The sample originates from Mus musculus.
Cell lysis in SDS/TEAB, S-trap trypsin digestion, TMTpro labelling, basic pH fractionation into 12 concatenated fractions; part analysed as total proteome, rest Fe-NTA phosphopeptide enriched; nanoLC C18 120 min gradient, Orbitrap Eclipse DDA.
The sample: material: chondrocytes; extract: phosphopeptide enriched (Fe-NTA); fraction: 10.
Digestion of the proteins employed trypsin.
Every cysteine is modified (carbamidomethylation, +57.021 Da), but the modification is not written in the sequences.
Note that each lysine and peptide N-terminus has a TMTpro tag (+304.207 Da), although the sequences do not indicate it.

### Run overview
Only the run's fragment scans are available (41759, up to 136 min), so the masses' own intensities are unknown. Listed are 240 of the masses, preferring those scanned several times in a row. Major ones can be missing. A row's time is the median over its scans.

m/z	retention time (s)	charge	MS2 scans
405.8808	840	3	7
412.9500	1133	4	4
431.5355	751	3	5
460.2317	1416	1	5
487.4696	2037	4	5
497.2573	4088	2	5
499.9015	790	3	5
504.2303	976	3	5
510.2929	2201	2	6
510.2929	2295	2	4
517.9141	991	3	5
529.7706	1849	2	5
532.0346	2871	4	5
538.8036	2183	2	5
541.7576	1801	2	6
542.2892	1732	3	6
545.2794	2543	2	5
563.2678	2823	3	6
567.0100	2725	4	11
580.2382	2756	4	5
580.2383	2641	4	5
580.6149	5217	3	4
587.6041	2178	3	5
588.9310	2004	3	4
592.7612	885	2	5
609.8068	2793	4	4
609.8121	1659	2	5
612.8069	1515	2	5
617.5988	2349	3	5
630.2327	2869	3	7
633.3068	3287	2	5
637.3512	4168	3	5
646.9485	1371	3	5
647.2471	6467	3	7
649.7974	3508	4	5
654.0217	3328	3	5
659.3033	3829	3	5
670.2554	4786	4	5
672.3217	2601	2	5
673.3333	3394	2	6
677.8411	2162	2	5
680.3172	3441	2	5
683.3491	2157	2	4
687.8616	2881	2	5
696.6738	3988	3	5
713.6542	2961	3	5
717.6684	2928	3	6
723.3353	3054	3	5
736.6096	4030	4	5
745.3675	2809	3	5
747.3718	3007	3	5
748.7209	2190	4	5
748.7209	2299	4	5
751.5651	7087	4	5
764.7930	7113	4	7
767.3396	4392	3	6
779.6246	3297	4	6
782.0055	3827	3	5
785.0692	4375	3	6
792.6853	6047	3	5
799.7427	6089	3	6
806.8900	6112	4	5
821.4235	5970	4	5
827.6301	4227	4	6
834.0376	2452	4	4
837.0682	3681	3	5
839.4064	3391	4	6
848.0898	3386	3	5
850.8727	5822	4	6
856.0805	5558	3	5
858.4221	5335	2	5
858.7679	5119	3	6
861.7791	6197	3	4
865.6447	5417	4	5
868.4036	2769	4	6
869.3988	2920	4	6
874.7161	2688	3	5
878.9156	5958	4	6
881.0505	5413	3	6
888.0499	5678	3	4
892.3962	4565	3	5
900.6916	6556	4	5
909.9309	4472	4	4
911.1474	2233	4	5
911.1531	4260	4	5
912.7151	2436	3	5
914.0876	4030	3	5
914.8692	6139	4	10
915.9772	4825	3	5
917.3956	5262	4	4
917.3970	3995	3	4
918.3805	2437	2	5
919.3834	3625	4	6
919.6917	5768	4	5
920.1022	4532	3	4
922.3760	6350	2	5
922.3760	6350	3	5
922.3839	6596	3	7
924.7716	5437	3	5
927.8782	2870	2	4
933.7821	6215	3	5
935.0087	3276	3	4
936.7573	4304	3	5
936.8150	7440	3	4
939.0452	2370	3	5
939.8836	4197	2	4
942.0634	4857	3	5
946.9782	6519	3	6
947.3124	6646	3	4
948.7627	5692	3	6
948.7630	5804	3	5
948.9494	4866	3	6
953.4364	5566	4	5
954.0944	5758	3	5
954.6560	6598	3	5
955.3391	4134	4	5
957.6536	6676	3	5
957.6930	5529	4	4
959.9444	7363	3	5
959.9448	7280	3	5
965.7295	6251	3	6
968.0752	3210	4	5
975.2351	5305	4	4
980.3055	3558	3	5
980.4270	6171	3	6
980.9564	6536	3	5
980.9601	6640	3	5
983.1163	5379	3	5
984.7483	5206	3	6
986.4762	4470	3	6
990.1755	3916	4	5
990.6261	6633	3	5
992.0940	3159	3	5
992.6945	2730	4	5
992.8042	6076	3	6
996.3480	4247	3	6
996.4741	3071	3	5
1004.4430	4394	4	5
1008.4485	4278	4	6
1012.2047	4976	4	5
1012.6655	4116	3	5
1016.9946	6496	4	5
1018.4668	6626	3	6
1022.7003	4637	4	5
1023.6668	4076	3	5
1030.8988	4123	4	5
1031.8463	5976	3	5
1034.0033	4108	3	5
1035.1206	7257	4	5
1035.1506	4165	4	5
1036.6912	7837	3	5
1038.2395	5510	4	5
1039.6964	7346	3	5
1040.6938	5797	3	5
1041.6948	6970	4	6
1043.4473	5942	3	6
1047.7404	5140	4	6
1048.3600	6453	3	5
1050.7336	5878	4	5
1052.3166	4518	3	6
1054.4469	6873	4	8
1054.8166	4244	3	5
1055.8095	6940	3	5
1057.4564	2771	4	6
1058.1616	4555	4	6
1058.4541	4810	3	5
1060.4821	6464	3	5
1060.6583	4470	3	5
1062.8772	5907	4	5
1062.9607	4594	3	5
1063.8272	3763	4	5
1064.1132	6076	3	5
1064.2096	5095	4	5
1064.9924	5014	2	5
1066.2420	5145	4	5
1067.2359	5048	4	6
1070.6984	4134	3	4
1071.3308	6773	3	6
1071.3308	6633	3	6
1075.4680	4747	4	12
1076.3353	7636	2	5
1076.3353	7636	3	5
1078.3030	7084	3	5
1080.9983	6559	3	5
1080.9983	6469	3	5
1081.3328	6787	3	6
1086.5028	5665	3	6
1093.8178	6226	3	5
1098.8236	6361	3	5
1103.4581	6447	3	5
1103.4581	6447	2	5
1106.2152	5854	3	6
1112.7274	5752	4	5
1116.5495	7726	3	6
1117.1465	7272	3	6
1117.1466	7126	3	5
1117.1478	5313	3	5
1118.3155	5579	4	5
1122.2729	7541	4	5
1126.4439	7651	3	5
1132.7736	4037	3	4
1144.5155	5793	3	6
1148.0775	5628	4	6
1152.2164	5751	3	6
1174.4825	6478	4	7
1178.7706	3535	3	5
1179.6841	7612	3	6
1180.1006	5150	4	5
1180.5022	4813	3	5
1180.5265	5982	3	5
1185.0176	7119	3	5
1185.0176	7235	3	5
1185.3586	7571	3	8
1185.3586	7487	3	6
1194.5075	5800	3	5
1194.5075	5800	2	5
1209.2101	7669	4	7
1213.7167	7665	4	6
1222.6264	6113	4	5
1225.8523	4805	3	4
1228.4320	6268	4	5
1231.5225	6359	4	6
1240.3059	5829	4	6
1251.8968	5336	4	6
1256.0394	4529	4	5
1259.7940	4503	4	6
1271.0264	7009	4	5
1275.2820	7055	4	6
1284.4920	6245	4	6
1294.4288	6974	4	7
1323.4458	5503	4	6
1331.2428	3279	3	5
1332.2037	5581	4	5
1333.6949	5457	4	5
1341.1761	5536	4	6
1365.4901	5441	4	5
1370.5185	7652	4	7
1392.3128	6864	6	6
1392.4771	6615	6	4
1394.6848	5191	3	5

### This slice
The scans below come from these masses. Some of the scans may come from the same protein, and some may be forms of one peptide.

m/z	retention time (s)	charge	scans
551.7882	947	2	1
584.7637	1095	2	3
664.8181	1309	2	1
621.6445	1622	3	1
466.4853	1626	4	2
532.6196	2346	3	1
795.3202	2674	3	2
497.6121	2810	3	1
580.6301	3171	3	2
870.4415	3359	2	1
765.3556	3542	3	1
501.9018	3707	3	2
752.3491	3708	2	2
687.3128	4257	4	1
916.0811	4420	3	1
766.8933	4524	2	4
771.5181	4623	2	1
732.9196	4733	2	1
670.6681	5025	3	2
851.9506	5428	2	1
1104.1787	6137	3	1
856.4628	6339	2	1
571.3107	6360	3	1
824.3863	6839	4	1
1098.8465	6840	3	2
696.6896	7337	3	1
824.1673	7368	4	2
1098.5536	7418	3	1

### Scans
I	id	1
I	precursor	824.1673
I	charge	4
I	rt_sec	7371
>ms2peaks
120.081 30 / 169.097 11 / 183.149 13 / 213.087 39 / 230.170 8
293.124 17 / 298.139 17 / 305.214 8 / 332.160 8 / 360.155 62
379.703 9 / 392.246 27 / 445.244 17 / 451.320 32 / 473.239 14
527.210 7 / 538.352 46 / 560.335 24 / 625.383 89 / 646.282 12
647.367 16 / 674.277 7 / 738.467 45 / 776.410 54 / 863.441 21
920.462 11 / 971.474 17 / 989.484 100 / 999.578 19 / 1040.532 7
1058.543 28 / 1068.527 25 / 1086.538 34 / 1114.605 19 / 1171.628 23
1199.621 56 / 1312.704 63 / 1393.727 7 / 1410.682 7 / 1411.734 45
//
ID: SPASESGS[+79.9663]PLLPDFLPAEN[+0.9840]GGFLSSK
Confidence in the match: 90%
Assignments:
451.320	y1
538.352	y2
625.383	y3
738.467	y4
999.578	y7
1114.605	y8
1411.734	y11
392.246	b1
560.335	b3
647.367	b4
776.410	b5
863.441	b6
920.462	b7
1410.682	b11
1393.727	y11-H2O
989.484	b8-H3PO4
1086.538	b9-H3PO4
1199.621	b10-H3PO4
1312.704	b11-H3PO4
169.097	PA internal
213.087	PD internal
298.139	PAE internal
360.155	PDF internal
473.239	LPDF internal
527.210	PAEN[+0.9840]GG internal
120.081	imm. F
305.214	tag ion

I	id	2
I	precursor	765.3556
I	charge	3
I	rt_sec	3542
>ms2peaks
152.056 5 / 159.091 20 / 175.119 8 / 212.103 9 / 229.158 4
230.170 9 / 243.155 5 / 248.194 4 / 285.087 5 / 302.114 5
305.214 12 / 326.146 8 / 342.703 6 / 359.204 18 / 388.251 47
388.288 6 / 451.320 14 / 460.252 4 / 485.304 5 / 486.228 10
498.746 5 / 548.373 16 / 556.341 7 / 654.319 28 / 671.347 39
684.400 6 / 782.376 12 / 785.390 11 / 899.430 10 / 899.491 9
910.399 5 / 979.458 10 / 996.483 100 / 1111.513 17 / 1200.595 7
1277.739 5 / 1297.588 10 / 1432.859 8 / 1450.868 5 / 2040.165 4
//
ID: T[+79.9663]PAQSGAWDPNNPNTPSR
Confidence in the match: 99%
Assignments:
175.119	y1
359.204	y3
460.252	y4
671.347	y6
785.390	y7
899.430	y8
996.483	y9
498.746	y9(2+)
1111.513	y10
1297.588	y11
486.228	b1
654.319	b3
782.376	b4
485.304	b2-H3PO4
556.341	b3-H3PO4
684.400	b4-H3PO4
899.491	b7-H3PO4
979.458	b7-H2O
1200.595	b9-H3PO4
212.103	PN internal
302.114	WD internal
326.146	PNN internal
159.091	imm. W
305.214	tag ion

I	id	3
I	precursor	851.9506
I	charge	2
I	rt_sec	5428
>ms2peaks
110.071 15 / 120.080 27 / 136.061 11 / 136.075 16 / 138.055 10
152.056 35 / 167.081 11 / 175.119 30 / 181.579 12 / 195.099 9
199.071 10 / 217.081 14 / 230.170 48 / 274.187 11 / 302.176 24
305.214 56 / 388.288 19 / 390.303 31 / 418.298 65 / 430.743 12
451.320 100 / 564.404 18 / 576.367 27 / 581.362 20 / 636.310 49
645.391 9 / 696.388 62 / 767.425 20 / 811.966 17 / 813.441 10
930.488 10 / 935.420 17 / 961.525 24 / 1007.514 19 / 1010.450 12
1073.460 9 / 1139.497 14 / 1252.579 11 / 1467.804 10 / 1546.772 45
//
ID: LYDAY[+79.9663]ELK
Confidence in the match: 99%
Assignments:
451.320	y1
564.404	y2
1007.514	y5
418.298	b1
581.362	b2
696.388	b3
767.425	b4
1010.450	b5
1139.497	b6
1252.579	b7
390.303	a1
136.075	imm. Y
305.214	tag ion

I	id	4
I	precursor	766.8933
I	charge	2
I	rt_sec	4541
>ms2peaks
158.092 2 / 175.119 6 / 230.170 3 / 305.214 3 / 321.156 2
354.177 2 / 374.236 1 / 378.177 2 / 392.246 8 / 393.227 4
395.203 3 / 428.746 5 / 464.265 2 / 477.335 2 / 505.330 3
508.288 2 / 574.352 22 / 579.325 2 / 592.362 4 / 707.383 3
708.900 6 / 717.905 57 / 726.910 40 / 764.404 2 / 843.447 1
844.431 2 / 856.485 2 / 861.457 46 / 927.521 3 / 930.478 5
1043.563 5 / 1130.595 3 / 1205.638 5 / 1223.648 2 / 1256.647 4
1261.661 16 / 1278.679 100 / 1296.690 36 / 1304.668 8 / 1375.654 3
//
ID: SLS[+79.9663]PGGAALGYR
Confidence in the match: 99%
Assignments:
175.119	y1
395.203	y3
508.288	y4
579.325	y5
707.383	y7
764.404	y8
861.457	y9
392.246	b1
505.330	b2
158.092	y1-NH3
321.156	y2-NH3
378.177	y3-NH3
844.431	y9-NH3
930.478	y10-H3PO4
1043.563	y11-H3PO4
574.352	b3-H3PO4
856.485	b7-H3PO4
927.521	b8-H3PO4
477.335	a2
717.905	precursor-H3PO4(2+)
354.177	PGGAA internal
305.214	tag ion

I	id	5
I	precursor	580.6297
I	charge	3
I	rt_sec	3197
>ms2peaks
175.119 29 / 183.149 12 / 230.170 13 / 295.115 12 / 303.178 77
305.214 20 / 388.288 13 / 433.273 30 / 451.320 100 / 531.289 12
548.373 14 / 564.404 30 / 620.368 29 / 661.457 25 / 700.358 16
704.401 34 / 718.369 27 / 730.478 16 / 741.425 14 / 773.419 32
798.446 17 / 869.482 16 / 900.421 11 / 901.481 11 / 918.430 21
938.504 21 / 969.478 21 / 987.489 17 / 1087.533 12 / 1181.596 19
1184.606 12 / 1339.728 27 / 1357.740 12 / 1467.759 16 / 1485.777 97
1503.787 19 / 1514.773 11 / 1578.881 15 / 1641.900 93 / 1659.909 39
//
ID: RQDS[+79.9663]AGPILDGAR
Confidence in the match: 99%
Assignments:
175.119	y1
303.178	y3
531.289	y5
741.425	y7
798.446	y8
869.482	y9
704.401	b3
938.504	y10-H3PO4
1181.596	y12-H3PO4
773.419	b4-H3PO4
901.481	b6-H3PO4
1339.728	b10-H3PO4
305.214	tag ion

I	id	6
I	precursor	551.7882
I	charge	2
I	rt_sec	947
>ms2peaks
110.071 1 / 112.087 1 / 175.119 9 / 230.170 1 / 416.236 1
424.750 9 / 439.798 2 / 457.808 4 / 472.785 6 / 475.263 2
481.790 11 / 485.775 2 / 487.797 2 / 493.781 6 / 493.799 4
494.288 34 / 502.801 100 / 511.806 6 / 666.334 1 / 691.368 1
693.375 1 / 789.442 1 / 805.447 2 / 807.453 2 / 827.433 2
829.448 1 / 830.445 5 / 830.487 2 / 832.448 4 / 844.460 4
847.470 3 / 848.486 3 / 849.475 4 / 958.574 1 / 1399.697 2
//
ID: unknown

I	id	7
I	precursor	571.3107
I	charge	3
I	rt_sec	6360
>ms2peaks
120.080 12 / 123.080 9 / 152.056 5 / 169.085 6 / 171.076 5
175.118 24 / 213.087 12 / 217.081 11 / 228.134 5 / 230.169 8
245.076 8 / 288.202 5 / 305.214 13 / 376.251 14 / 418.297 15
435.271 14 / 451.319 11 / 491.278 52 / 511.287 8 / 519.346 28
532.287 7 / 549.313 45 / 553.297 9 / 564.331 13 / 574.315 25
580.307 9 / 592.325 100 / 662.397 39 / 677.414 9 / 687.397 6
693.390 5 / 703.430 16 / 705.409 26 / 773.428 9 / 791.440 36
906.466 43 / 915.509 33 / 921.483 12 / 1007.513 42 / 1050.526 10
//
ID: ADTLTDEINFLR
Confidence in the match: 99%
Assignments:
175.118	y1
288.202	y2
435.271	y3
549.313	y4
662.397	y5
791.440	y6
906.466	y7
1007.513	y8
376.251	b1
491.278	b2
592.325	b3
705.409	b4
921.483	b6
1050.526	b7
532.287	y4-NH3
773.428	y6-H2O
574.315	b3-H2O
687.397	b4-H2O
564.331	a3
677.414	a4
217.081	DT internal
228.134	IN internal
245.076	DE internal
120.080	imm. F
305.214	tag ion

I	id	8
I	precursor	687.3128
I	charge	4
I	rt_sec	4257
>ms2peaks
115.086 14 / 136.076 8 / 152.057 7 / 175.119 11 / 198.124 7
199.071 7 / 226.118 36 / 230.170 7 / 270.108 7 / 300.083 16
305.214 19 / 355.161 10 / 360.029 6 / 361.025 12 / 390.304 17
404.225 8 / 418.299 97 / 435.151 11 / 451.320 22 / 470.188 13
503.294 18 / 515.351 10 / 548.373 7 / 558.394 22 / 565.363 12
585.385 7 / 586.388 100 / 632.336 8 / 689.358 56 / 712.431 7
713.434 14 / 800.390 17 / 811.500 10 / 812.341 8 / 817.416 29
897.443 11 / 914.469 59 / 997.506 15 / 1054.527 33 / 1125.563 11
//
ID: LPAPQEDT[+79.9663]ASEAGT[+79.9663]PQGEVQTR
Confidence in the match: 50%
Also possible: LPAPQEDTAS[+79.9663]EAGT[+79.9663]PQGEVQTR (prob. 50%)
Assignments for the leading candidate:
175.119	y1
404.225	y3
503.294	y4
632.336	y5
689.358	y6
817.416	y7
914.469	y8
418.299	b1
515.351	b2
586.388	b3
811.500	b5
800.390	y7-NH3
897.443	y8-NH3
997.506	y9-H3PO4
1054.527	y10-H3PO4
1125.563	y11-H3PO4
390.304	a1
558.394	a3
198.124	PQ-CO internal
226.118	PQ internal
355.161	PQE internal
470.188	PQED internal
305.214	tag ion

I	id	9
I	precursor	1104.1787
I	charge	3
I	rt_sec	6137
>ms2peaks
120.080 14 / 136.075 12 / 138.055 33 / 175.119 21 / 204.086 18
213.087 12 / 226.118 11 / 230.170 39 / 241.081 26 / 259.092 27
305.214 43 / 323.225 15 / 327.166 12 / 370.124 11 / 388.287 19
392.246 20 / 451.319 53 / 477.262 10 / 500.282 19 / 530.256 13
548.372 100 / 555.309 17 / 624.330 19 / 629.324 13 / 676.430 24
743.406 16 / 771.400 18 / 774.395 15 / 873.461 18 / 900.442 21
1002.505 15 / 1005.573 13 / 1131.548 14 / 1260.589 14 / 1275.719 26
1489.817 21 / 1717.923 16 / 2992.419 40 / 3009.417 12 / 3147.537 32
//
ID: SYS[+79.9663]FEASEEDLDVDDKVEELM[+15.9949]R
Confidence in the match: 90%
Assignments:
175.119	y1
392.246	b1
555.309	b2
500.282	y4-CH4SO
629.324	y5-CH4SO
774.395	y6-H2O
1275.719	y8-CH4SO
1489.817	y10-CH4SO
1717.923	y12-CH4SO
624.330	b3-H3PO4
771.400	b4-H3PO4
900.442	b5-H3PO4
120.080	imm. F
136.075	imm. Y
305.214	tag ion

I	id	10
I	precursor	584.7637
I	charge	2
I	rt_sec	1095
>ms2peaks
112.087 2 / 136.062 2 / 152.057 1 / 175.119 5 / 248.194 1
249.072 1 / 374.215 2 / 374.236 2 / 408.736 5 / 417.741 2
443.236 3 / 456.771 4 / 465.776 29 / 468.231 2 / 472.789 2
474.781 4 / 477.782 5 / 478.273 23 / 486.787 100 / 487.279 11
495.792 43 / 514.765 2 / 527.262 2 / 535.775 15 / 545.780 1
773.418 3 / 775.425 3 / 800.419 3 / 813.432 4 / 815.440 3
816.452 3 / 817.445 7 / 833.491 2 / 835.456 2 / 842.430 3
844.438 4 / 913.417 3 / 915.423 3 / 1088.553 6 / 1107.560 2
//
ID: S[+79.9663]S[+79.9663]RAGAR
Confidence in the match: 40%
Assignments:
175.119	y1
374.215	y4
535.775	precursor-H3PO4(2+)
112.087	imm. R-NH3

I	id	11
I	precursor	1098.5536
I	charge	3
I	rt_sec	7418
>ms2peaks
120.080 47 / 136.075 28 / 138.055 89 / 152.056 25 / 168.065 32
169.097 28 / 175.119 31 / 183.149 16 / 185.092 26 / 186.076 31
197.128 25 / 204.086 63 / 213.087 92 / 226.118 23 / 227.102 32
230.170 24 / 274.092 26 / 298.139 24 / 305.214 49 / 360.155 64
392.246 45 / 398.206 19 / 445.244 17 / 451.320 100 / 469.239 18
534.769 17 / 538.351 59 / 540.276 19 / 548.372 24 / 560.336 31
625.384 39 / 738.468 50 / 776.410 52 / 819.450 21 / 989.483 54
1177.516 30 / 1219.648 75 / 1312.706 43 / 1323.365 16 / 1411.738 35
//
The same neutral mass as scan 1, in a different charge state. A modification may sit on another residue here, which would move the fragments between the two sites. The peaks in common include that scan's b1, b3, b5, y1, y2, y3, y4 and y11.
ID: SPASES[+79.9663]GSPLLPDFLPAEN[+0.9840]GGFLSSK
Confidence in the match: 90%
Assignments:
451.320	y1
538.351	y2
625.384	y3
738.468	y4
1411.738	y11
392.246	b1
560.336	b3
776.410	b5
989.483	b8-H3PO4
1312.706	b11-H3PO4
298.139	PAE internal
360.155	PDF internal
120.080	imm. F
305.214	tag ion

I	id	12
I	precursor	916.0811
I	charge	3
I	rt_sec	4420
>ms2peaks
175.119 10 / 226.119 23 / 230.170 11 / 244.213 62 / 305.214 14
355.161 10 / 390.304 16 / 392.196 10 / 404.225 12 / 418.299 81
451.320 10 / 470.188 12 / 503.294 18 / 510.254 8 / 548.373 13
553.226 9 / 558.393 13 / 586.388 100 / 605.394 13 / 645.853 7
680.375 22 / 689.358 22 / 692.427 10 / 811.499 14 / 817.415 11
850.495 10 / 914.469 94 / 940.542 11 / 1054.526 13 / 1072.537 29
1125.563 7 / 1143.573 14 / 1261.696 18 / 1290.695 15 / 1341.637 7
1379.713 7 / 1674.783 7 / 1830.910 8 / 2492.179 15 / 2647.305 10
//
ID: LPAPQEDT[+79.9663]AS[+79.9663]EAGTPQGEVQTR
Confidence in the match: 95%
Assignments:
175.119	y1
404.225	y3
503.294	y4
689.358	y6
817.415	y7
914.469	y8
1072.537	y10
1143.573	y11
418.299	b1
586.388	b3
811.499	b5
940.542	b6
1054.526	y10-H2O
1125.563	y11-H2O
1341.637	y13-H3PO4
390.304	a1
558.393	a3
226.119	PQ internal
355.161	PQE internal
470.188	PQED internal
305.214	tag ion

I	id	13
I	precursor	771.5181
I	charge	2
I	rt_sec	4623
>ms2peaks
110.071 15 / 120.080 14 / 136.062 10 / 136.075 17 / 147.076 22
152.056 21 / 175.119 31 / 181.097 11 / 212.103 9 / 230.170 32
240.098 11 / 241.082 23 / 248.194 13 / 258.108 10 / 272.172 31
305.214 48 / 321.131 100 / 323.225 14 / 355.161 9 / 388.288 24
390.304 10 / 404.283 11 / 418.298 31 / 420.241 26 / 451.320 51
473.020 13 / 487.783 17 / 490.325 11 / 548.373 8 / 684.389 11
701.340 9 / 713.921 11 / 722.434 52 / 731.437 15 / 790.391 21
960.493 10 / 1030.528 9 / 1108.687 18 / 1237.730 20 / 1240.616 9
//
ID: no reliable match

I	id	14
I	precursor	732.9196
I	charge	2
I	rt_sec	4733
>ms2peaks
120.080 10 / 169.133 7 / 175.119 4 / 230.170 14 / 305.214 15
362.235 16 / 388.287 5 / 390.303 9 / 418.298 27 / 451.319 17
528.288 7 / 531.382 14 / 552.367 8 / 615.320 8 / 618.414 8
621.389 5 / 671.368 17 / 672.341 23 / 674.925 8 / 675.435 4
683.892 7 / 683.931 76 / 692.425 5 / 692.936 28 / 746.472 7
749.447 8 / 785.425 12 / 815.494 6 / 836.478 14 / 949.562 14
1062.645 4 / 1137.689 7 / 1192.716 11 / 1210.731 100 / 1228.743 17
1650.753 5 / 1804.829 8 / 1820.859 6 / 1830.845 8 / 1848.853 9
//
ID: LLSGAS[+79.9663]TK
Confidence in the match: 98%
Assignments:
451.319	y1
552.367	y2
418.298	b1
531.382	b2
618.414	b3
675.435	b4
746.472	b5
621.389	y3-H3PO4
692.425	y4-H3PO4
749.447	y5-H3PO4
836.478	y6-H3PO4
949.562	y7-H3PO4
815.494	b6-H3PO4
390.303	a1
683.931	precursor-H3PO4(2+)
305.214	tag ion

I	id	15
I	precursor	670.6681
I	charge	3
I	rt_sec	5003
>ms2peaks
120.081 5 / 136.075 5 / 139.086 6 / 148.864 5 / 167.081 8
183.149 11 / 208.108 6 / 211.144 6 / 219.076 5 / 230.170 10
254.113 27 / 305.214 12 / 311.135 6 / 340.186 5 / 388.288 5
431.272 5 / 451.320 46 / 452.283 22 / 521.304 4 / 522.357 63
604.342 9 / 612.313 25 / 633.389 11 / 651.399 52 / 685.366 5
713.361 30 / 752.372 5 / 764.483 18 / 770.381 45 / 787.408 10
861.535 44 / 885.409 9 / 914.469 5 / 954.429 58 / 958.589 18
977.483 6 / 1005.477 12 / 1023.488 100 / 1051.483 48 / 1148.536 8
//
ID: FCTGDS[+79.9663]PPLEAK
Confidence in the match: 99%
Assignments:
451.320	y1
522.357	y2
651.399	y3
764.483	y4
861.535	y5
431.272	y5(2+)
958.589	y6
452.283	b1
612.313	b2
713.361	b3
770.381	b4
885.409	b5
633.389	y3-H2O
752.372	b4-H2O
954.429	b6-H3PO4
1051.483	b7-H3PO4
1148.536	b8-H3PO4
685.366	a3
183.149	PL-CO internal
211.144	PL internal
340.186	PLE internal
120.081	imm. F
305.214	tag ion

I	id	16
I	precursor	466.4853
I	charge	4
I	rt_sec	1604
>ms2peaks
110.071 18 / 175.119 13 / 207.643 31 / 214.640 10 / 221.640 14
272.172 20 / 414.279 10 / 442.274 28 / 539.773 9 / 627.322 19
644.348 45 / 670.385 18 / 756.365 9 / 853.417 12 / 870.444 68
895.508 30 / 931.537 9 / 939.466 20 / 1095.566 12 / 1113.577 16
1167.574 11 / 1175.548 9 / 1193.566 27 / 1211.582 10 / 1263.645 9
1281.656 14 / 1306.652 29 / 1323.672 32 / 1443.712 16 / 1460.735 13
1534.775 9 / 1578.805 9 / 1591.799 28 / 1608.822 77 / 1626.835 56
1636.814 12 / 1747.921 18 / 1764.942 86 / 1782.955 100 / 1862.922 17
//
ID: HLDRS[+79.9663]PESERPR
Confidence in the match: 99%
Assignments:
175.119	y1
272.172	y2
214.640	y3(2+)
644.348	y5
870.444	y7
442.274	b1
221.640	b1(2+)
670.385	b3
627.322	y5-NH3
756.365	y6-NH3
853.417	y7-NH3
939.466	y8-H3PO4
1095.566	y9-H3PO4
1323.672	y11-H3PO4
895.508	b5-H3PO4
414.279	a1
1862.922	precursor
110.071	imm. H

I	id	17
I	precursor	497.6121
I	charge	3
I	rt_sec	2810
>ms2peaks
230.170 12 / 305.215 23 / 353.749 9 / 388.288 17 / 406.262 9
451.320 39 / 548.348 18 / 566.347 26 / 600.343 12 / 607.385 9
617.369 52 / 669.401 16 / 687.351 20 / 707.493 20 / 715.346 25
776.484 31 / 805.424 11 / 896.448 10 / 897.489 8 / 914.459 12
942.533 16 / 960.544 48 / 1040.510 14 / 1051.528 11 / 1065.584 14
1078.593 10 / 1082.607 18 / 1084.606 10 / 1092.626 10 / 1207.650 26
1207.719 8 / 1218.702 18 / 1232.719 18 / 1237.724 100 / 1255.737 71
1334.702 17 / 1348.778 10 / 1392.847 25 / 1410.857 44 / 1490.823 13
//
ID: SRS[+79.9663]PLDK
Confidence in the match: 98%
Assignments:
451.320	y1
566.347	y2
776.484	y4
548.348	b2
715.346	b3
1040.510	b6
617.369	b3-H3PO4
942.533	b6-H3PO4
687.351	a3
1490.823	precursor
305.215	tag ion

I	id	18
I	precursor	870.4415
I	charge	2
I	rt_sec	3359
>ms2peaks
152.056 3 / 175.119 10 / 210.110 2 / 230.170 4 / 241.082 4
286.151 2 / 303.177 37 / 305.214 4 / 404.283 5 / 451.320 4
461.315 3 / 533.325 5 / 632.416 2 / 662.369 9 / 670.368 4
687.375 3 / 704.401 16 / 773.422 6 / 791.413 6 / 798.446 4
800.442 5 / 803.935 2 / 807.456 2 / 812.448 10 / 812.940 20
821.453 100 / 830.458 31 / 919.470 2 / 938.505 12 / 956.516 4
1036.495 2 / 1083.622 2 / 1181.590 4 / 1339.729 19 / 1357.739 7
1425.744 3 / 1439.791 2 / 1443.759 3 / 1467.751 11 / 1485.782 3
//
The same neutral mass as scan 5, in a different charge state, but 3 min later. Shared peaks include scan 5's b3, y1, y3 and y8.
ID: RQDS[+79.9663]AGPILDGAR
Confidence in the match: 99%
Assignments:
175.119	y1
303.177	y3
798.446	y8
461.315	b1
704.401	b3
286.151	y3-NH3
938.505	y10-H3PO4
1181.590	y12-H3PO4
687.375	b3-NH3
773.422	b4-H3PO4
1339.729	b10-H3PO4
670.368	b10-H3PO4(2+)
821.453	precursor-H3PO4(2+)
305.214	tag ion

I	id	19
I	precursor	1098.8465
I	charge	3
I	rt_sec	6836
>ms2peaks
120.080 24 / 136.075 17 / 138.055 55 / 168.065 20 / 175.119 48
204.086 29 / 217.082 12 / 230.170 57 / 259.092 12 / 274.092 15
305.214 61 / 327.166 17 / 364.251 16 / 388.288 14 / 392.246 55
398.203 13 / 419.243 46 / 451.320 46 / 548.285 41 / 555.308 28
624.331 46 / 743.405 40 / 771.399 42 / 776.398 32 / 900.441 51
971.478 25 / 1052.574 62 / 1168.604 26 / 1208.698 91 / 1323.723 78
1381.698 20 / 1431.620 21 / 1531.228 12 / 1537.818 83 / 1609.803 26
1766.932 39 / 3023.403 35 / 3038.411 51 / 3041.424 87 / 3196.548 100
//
Against scan 9, the neutral mass is about 16.00 Da lighter. The peaks in common include scan 9's b1, b2 and y1.
ID: SYS[+79.9663]FEASEEDLDVDDKVEELMR
Confidence in the match: 99%
Assignments:
175.119	y1
419.243	y3
548.285	y4
776.398	y6
1208.698	y7
1323.723	y8
1537.818	y10
392.246	b1
555.308	b2
624.331	b3-H3PO4
771.399	b4-H3PO4
900.441	b5-H3PO4
971.478	b6-H3PO4
1431.620	b10-H3PO4
364.251	a1
217.082	SE internal
259.092	EE internal
120.080	imm. F
136.075	imm. Y
305.214	tag ion

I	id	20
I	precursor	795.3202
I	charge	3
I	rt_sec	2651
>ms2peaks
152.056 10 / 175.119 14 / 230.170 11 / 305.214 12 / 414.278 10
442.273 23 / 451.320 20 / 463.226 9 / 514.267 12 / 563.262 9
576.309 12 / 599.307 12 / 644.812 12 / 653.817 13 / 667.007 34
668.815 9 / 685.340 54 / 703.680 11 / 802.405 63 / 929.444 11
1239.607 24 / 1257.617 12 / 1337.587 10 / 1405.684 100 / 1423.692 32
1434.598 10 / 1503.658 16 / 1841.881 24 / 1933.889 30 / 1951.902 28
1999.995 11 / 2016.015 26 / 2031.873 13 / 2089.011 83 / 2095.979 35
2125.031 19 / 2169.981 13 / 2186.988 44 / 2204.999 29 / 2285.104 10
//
ID: HCT[+79.9663]PS[+79.9663]PDRS[+79.9663]PELSSNR
Confidence in the match: 99%
Assignments:
175.119	y1
463.226	y4
576.309	y5
802.405	y7
1337.587	y11
442.273	b1
514.267	y9-H3PO4(2+)
1239.607	y11-H3PO4
1503.658	y13-H3PO4
685.340	b3-H3PO4
414.278	a1
305.214	tag ion

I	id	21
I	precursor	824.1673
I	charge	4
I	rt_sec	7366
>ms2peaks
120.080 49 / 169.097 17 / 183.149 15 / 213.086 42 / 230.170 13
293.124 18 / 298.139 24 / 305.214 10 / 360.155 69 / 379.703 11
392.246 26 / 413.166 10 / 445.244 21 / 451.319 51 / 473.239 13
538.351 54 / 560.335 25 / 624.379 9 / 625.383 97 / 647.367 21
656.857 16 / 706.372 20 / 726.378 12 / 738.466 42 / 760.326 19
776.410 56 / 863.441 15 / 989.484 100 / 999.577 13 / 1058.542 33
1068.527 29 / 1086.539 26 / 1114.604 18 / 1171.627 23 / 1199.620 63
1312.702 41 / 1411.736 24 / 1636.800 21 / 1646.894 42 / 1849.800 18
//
The same precursor as scan 1 and at about the same time. Shared peaks include scan 1's b6, y1, y2, y3, y4, y7, y8 and y11.
ID: SPASESGS[+79.9663]PLLPDFLPAEN[+0.9840]GGFLSSK
Confidence in the match: 90%
Assignments:
451.319	y1
538.351	y2
625.383	y3
738.466	y4
999.577	y7
1114.604	y8
1411.736	y11
706.372	y11(2+)
392.246	b1
560.335	b3
647.367	b4
776.410	b5
863.441	b6
989.484	b8-H3PO4
1086.539	b9-H3PO4
1199.620	b10-H3PO4
1312.702	b11-H3PO4
169.097	PA internal
213.086	PD internal
298.139	PAE internal
360.155	PDF internal
413.166	PAEN[+0.9840] internal
473.239	LPDF internal
120.080	imm. F
305.214	tag ion

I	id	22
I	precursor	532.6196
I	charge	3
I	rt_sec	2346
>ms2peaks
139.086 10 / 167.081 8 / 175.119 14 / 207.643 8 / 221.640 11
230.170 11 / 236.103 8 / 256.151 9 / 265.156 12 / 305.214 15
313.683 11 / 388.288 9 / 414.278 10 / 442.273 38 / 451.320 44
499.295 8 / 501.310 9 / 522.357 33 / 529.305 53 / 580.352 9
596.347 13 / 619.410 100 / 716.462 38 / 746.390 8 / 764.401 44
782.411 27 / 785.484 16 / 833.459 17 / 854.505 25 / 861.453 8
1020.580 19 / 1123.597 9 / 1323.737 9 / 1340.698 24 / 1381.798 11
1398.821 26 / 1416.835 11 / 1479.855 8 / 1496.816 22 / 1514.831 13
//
ID: HSPSS[+79.9663]PPAK
Confidence in the match: 90%
Also possible: HSPS[+79.9663]SPPAK (prob. 10%)
Assignments for the leading candidate:
451.320	y1
522.357	y2
619.410	y3
716.462	y4
442.273	b1
221.640	b1(2+)
529.305	b2
265.156	b2(2+)
313.683	b3(2+)
785.484	y5-H3PO4
256.151	b2-H2O(2+)
782.411	b5-H3PO4
414.278	a1
501.310	a2
305.214	tag ion

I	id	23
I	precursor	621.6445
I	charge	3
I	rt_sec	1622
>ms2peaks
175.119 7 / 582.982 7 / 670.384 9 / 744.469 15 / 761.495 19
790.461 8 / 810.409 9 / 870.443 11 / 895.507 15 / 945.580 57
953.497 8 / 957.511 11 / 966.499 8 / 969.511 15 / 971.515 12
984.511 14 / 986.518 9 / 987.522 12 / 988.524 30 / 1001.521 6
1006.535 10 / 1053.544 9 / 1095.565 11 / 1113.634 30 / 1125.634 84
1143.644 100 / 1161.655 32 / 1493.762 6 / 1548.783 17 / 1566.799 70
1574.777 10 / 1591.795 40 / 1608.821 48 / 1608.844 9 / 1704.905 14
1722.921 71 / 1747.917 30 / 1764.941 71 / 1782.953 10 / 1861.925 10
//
The same neutral mass as scan 16, in a different charge state and at about the same time. Shared peaks include that scan's b3, y1 and y7.
ID: HLDRS[+79.9663]PESERPR
Confidence in the match: 85%
Assignments:
175.119	y1
870.443	y7
670.384	b3
1095.565	y9-H3PO4
895.507	b5-H3PO4
1493.762	b10-H3PO4

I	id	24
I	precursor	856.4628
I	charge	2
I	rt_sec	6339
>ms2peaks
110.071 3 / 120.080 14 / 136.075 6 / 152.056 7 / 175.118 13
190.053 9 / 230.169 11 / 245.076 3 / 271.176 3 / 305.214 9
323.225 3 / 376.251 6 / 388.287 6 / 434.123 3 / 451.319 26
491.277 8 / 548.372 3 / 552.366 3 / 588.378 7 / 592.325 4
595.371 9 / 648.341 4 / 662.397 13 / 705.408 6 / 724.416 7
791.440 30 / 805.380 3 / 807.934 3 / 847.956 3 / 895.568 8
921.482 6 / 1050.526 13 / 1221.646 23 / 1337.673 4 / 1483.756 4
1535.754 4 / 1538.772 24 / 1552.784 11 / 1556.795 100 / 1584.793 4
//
The same neutral mass as scan 7, at another charge and at about the same time. The peaks in common include that scan's b2, b3, b4, b6, b7, y1, y5 and y6.
ID: ADTLTDEINFLR
Confidence in the match: 99%
Assignments:
175.118	y1
662.397	y5
791.440	y6
1221.646	y10
376.251	b1
491.277	b2
592.325	b3
705.408	b4
921.482	b6
1050.526	b7
271.176	y2-NH3
847.956	precursor-NH3(2+)
120.080	imm. F
305.214	tag ion

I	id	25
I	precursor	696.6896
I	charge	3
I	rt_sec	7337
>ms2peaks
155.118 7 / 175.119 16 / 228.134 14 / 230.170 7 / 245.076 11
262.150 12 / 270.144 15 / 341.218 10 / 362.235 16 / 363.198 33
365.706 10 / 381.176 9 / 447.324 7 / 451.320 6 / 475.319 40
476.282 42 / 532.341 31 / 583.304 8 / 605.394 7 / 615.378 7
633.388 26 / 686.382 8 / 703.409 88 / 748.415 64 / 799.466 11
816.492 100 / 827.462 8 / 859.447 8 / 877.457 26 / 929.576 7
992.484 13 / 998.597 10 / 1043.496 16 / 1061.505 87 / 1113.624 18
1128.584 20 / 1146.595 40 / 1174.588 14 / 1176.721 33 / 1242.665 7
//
ID: GLGTDEDS[+79.9663]ILNLLTSR
Confidence in the match: 99%
Assignments:
175.119	y1
262.150	y2
363.198	y3
476.282	y4
703.409	y6
816.492	y7
929.576	y8
362.235	b1
475.319	b2
532.341	b3
633.388	b4
748.415	b5
877.457	b6
992.484	b7
686.382	y6-NH3
799.466	y7-NH3
998.597	y9-H3PO4
1113.624	y10-H3PO4
1242.665	y11-H3PO4
615.378	b4-H2O
859.447	b6-H2O
1061.505	b8-H3PO4
1174.588	b9-H3PO4
447.324	a2
605.394	a4
228.134	LN internal
245.076	DE internal
341.218	ILN internal

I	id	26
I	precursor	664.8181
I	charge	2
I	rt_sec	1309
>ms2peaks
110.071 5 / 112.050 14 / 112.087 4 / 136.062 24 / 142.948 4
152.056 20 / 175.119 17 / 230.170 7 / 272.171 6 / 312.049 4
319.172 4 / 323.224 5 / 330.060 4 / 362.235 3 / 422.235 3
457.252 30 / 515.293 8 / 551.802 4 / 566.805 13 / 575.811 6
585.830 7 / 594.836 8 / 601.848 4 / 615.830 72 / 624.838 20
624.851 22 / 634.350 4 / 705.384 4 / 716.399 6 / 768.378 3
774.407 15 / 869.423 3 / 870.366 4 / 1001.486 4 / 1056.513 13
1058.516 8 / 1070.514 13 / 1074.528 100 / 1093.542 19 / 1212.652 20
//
ID: GTGNAS[+79.9663]PNAR
Confidence in the match: 90%
Assignments:
175.119	y1
457.252	y4
362.235	b1
634.350	b4
705.384	b5
768.378	y8-H3PO4
869.423	y9-H3PO4
774.407	b6-H3PO4
615.830	precursor-H3PO4(2+)
112.087	imm. R-NH3

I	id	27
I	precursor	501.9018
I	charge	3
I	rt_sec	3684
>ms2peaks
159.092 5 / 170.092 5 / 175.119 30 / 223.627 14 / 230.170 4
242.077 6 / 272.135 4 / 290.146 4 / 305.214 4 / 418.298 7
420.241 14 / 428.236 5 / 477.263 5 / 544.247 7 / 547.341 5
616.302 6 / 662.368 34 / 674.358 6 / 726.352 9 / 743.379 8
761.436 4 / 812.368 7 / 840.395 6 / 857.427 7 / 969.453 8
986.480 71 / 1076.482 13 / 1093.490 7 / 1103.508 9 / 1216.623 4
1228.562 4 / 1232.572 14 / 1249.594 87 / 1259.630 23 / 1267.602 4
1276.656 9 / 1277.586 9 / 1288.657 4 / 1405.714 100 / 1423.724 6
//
ID: DGWS[+79.9663]LDRDR
Confidence in the match: 99%
Assignments:
175.119	y1
290.146	y2
223.627	y3(2+)
674.358	y5
420.241	b1
477.263	b2
272.135	y2-H2O
428.236	y3-H2O
544.247	y4-NH3
743.379	y6-H3PO4
986.480	y8-H3PO4
616.302	b8-H3PO4(2+)
159.092	imm. W
305.214	tag ion

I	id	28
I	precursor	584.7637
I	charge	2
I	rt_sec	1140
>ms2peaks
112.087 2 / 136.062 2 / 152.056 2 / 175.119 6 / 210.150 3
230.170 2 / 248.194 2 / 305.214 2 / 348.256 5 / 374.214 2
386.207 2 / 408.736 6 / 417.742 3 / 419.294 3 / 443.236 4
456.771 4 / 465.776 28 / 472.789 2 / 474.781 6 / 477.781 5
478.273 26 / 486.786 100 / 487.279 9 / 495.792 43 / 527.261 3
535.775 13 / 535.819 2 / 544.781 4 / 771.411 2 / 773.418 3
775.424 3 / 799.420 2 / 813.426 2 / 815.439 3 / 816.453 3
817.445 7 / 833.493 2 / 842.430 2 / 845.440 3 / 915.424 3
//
ID: S[+79.9663]S[+79.9663]RAGAR
Confidence in the match: 30%
Assignments:
175.119	y1
374.214	y4
535.775	precursor-H3PO4(2+)
112.087	imm. R-NH3
305.214	tag ion

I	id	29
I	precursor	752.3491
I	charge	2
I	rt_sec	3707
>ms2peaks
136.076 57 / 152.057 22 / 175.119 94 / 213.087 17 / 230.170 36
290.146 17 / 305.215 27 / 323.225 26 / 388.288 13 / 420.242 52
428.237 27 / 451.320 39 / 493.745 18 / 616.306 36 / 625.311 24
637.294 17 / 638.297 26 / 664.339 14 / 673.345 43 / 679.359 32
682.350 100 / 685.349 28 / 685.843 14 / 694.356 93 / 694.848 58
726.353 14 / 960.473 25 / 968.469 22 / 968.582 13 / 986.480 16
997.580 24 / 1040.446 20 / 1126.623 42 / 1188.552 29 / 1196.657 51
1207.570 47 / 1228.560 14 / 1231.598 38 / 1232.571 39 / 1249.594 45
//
The same neutral mass as scan 27, in a different charge state and at about the same time. Recurring here: scan 27's b1, y1 and y2.
ID: DGWS[+79.9663]LDRDR
Confidence in the match: 99%
Assignments:
175.119	y1
290.146	y2
420.242	b1
428.237	y3-H2O
986.480	y8-H3PO4
493.745	y8-H3PO4(2+)
960.473	b6-H3PO4
1040.446	b6-H2O
1231.598	b8-H3PO4
616.306	b8-H3PO4(2+)
305.215	tag ion

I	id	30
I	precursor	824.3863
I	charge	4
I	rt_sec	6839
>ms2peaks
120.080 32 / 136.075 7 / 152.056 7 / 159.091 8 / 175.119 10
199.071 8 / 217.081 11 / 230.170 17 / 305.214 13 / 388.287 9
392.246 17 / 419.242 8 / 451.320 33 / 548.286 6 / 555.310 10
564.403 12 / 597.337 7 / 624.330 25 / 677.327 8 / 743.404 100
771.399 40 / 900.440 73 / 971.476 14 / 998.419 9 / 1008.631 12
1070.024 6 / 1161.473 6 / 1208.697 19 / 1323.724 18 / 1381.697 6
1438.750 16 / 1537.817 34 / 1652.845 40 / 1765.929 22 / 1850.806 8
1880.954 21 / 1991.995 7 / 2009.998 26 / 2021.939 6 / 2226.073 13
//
The same neutral mass as scan 19, at another charge and at about the same time. Shared peaks include that scan's b1, b2, y1, y3, y4, y7, y8 and y10.
ID: SYS[+79.9663]FEASEEDLDVDDKVEELMR
Confidence in the match: 99%
Assignments:
175.119	y1
419.242	y3
548.286	y4
677.327	y5
1208.697	y7
1323.724	y8
1438.750	y9
1537.817	y10
1652.845	y11
1765.929	y12
1880.954	y13
2009.998	y14
1070.024	y15(2+)
2226.073	y16
392.246	b1
555.310	b2
998.419	b5
1991.995	y14-H2O
624.330	b3-H3PO4
771.399	b4-H3PO4
900.440	b5-H3PO4
971.476	b6-H3PO4
199.071	SE-H2O internal
217.081	SE internal
120.080	imm. F
136.075	imm. Y
305.214	tag ion

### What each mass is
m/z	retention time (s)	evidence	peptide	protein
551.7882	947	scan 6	unknown	-
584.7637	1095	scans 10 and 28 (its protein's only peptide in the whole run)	S[+79.9663]S[+79.9663]RAGAR (only a guess)	Uncharacterized protein (Q3ULV3), if the peptide is right (rests on one peptide)
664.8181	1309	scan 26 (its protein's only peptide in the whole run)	GTGNAS[+79.9663]PNAR	Unc13b (rests on one peptide)
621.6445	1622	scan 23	HLDRS[+79.9663]PESERPR	Rbm15
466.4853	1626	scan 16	HLDRS[+79.9663]PESERPR	Rbm15
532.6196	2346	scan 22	HSPSS[+79.9663]PPAK (site uncertain)	Cgnl1
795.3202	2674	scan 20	HCT[+79.9663]PS[+79.9663]PDRS[+79.9663]PELSSNR	Rbm15
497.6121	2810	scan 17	SRS[+79.9663]PLDK	Rbm15
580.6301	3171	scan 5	RQDS[+79.9663]AGPILDGAR	Cgnl1
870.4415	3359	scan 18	RQDS[+79.9663]AGPILDGAR	Cgnl1
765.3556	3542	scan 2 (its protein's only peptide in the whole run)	T[+79.9663]PAQSGAWDPNNPNTPSR	Supt5h (rests on one peptide)
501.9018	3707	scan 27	DGWS[+79.9663]LDRDR	Rbm15
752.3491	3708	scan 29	DGWS[+79.9663]LDRDR	Rbm15
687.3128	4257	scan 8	LPAPQEDT[+79.9663]ASEAGT[+79.9663]PQGEVQTR (site uncertain)	Raly
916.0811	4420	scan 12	LPAPQEDT[+79.9663]AS[+79.9663]EAGTPQGEVQTR	Raly
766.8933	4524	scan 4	SLS[+79.9663]PGGAALGYR	Rbm15
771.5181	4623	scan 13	unknown	-
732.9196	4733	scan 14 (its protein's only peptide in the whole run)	LLSGAS[+79.9663]TK	Sh3rf1 (rests on one peptide)
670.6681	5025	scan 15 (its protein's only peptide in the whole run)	FCTGDS[+79.9663]PPLEAK	Sowahc (rests on one peptide)
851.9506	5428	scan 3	LYDAY[+79.9663]ELK	Anxa5
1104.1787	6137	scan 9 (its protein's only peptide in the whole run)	SYS[+79.9663]FEASEEDLDVDDKVEELM[+15.9949]R	Hmbox1 (rests on one peptide)
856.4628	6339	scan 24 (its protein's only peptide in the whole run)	ADTLTDEINFLR	KRT6A of Homo sapiens (or a close relative), a contaminant (rests on one peptide)
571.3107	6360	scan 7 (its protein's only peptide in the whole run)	ADTLTDEINFLR	KRT6A of Homo sapiens (or a close relative), a contaminant (rests on one peptide)
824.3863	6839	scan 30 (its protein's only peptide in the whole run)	SYS[+79.9663]FEASEEDLDVDDKVEELMR	Hmbox1 (rests on one peptide)
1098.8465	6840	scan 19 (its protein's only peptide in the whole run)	SYS[+79.9663]FEASEEDLDVDDKVEELMR	Hmbox1 (rests on one peptide)
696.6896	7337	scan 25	GLGTDEDS[+79.9663]ILNLLTSR	Anxa5
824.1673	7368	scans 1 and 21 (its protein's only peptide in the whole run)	SPASESGS[+79.9663]PLLPDFLPAEN[+0.9840]GGFLSSK	Bltp3b (rests on one peptide)
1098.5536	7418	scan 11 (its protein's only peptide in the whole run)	SPASES[+79.9663]GSPLLPDFLPAEN[+0.9840]GGFLSSK	Bltp3b (rests on one peptide)

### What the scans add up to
- Scans 3 and 25: 2 peptides of Annexin A5 (Anxa5, P48036). These scans cover residues 28-43 and 88-95 of its 319 residues.
- Scans 4, 16, 17, 20, 23, 27 and 29: 5 peptides of RNA-binding protein 15 (Rbm15, Q0VBL3). These scans cover residues 256-262, 291-302, 618-626, 651-662 and 666-681 of its 962 residues.
- Scans 5, 18 and 22: 2 peptides of Cingulin-like protein 1 (Cgnl1, Q6AW69). These scans cover residues 281-293 and 439-447 of its 1297 residues.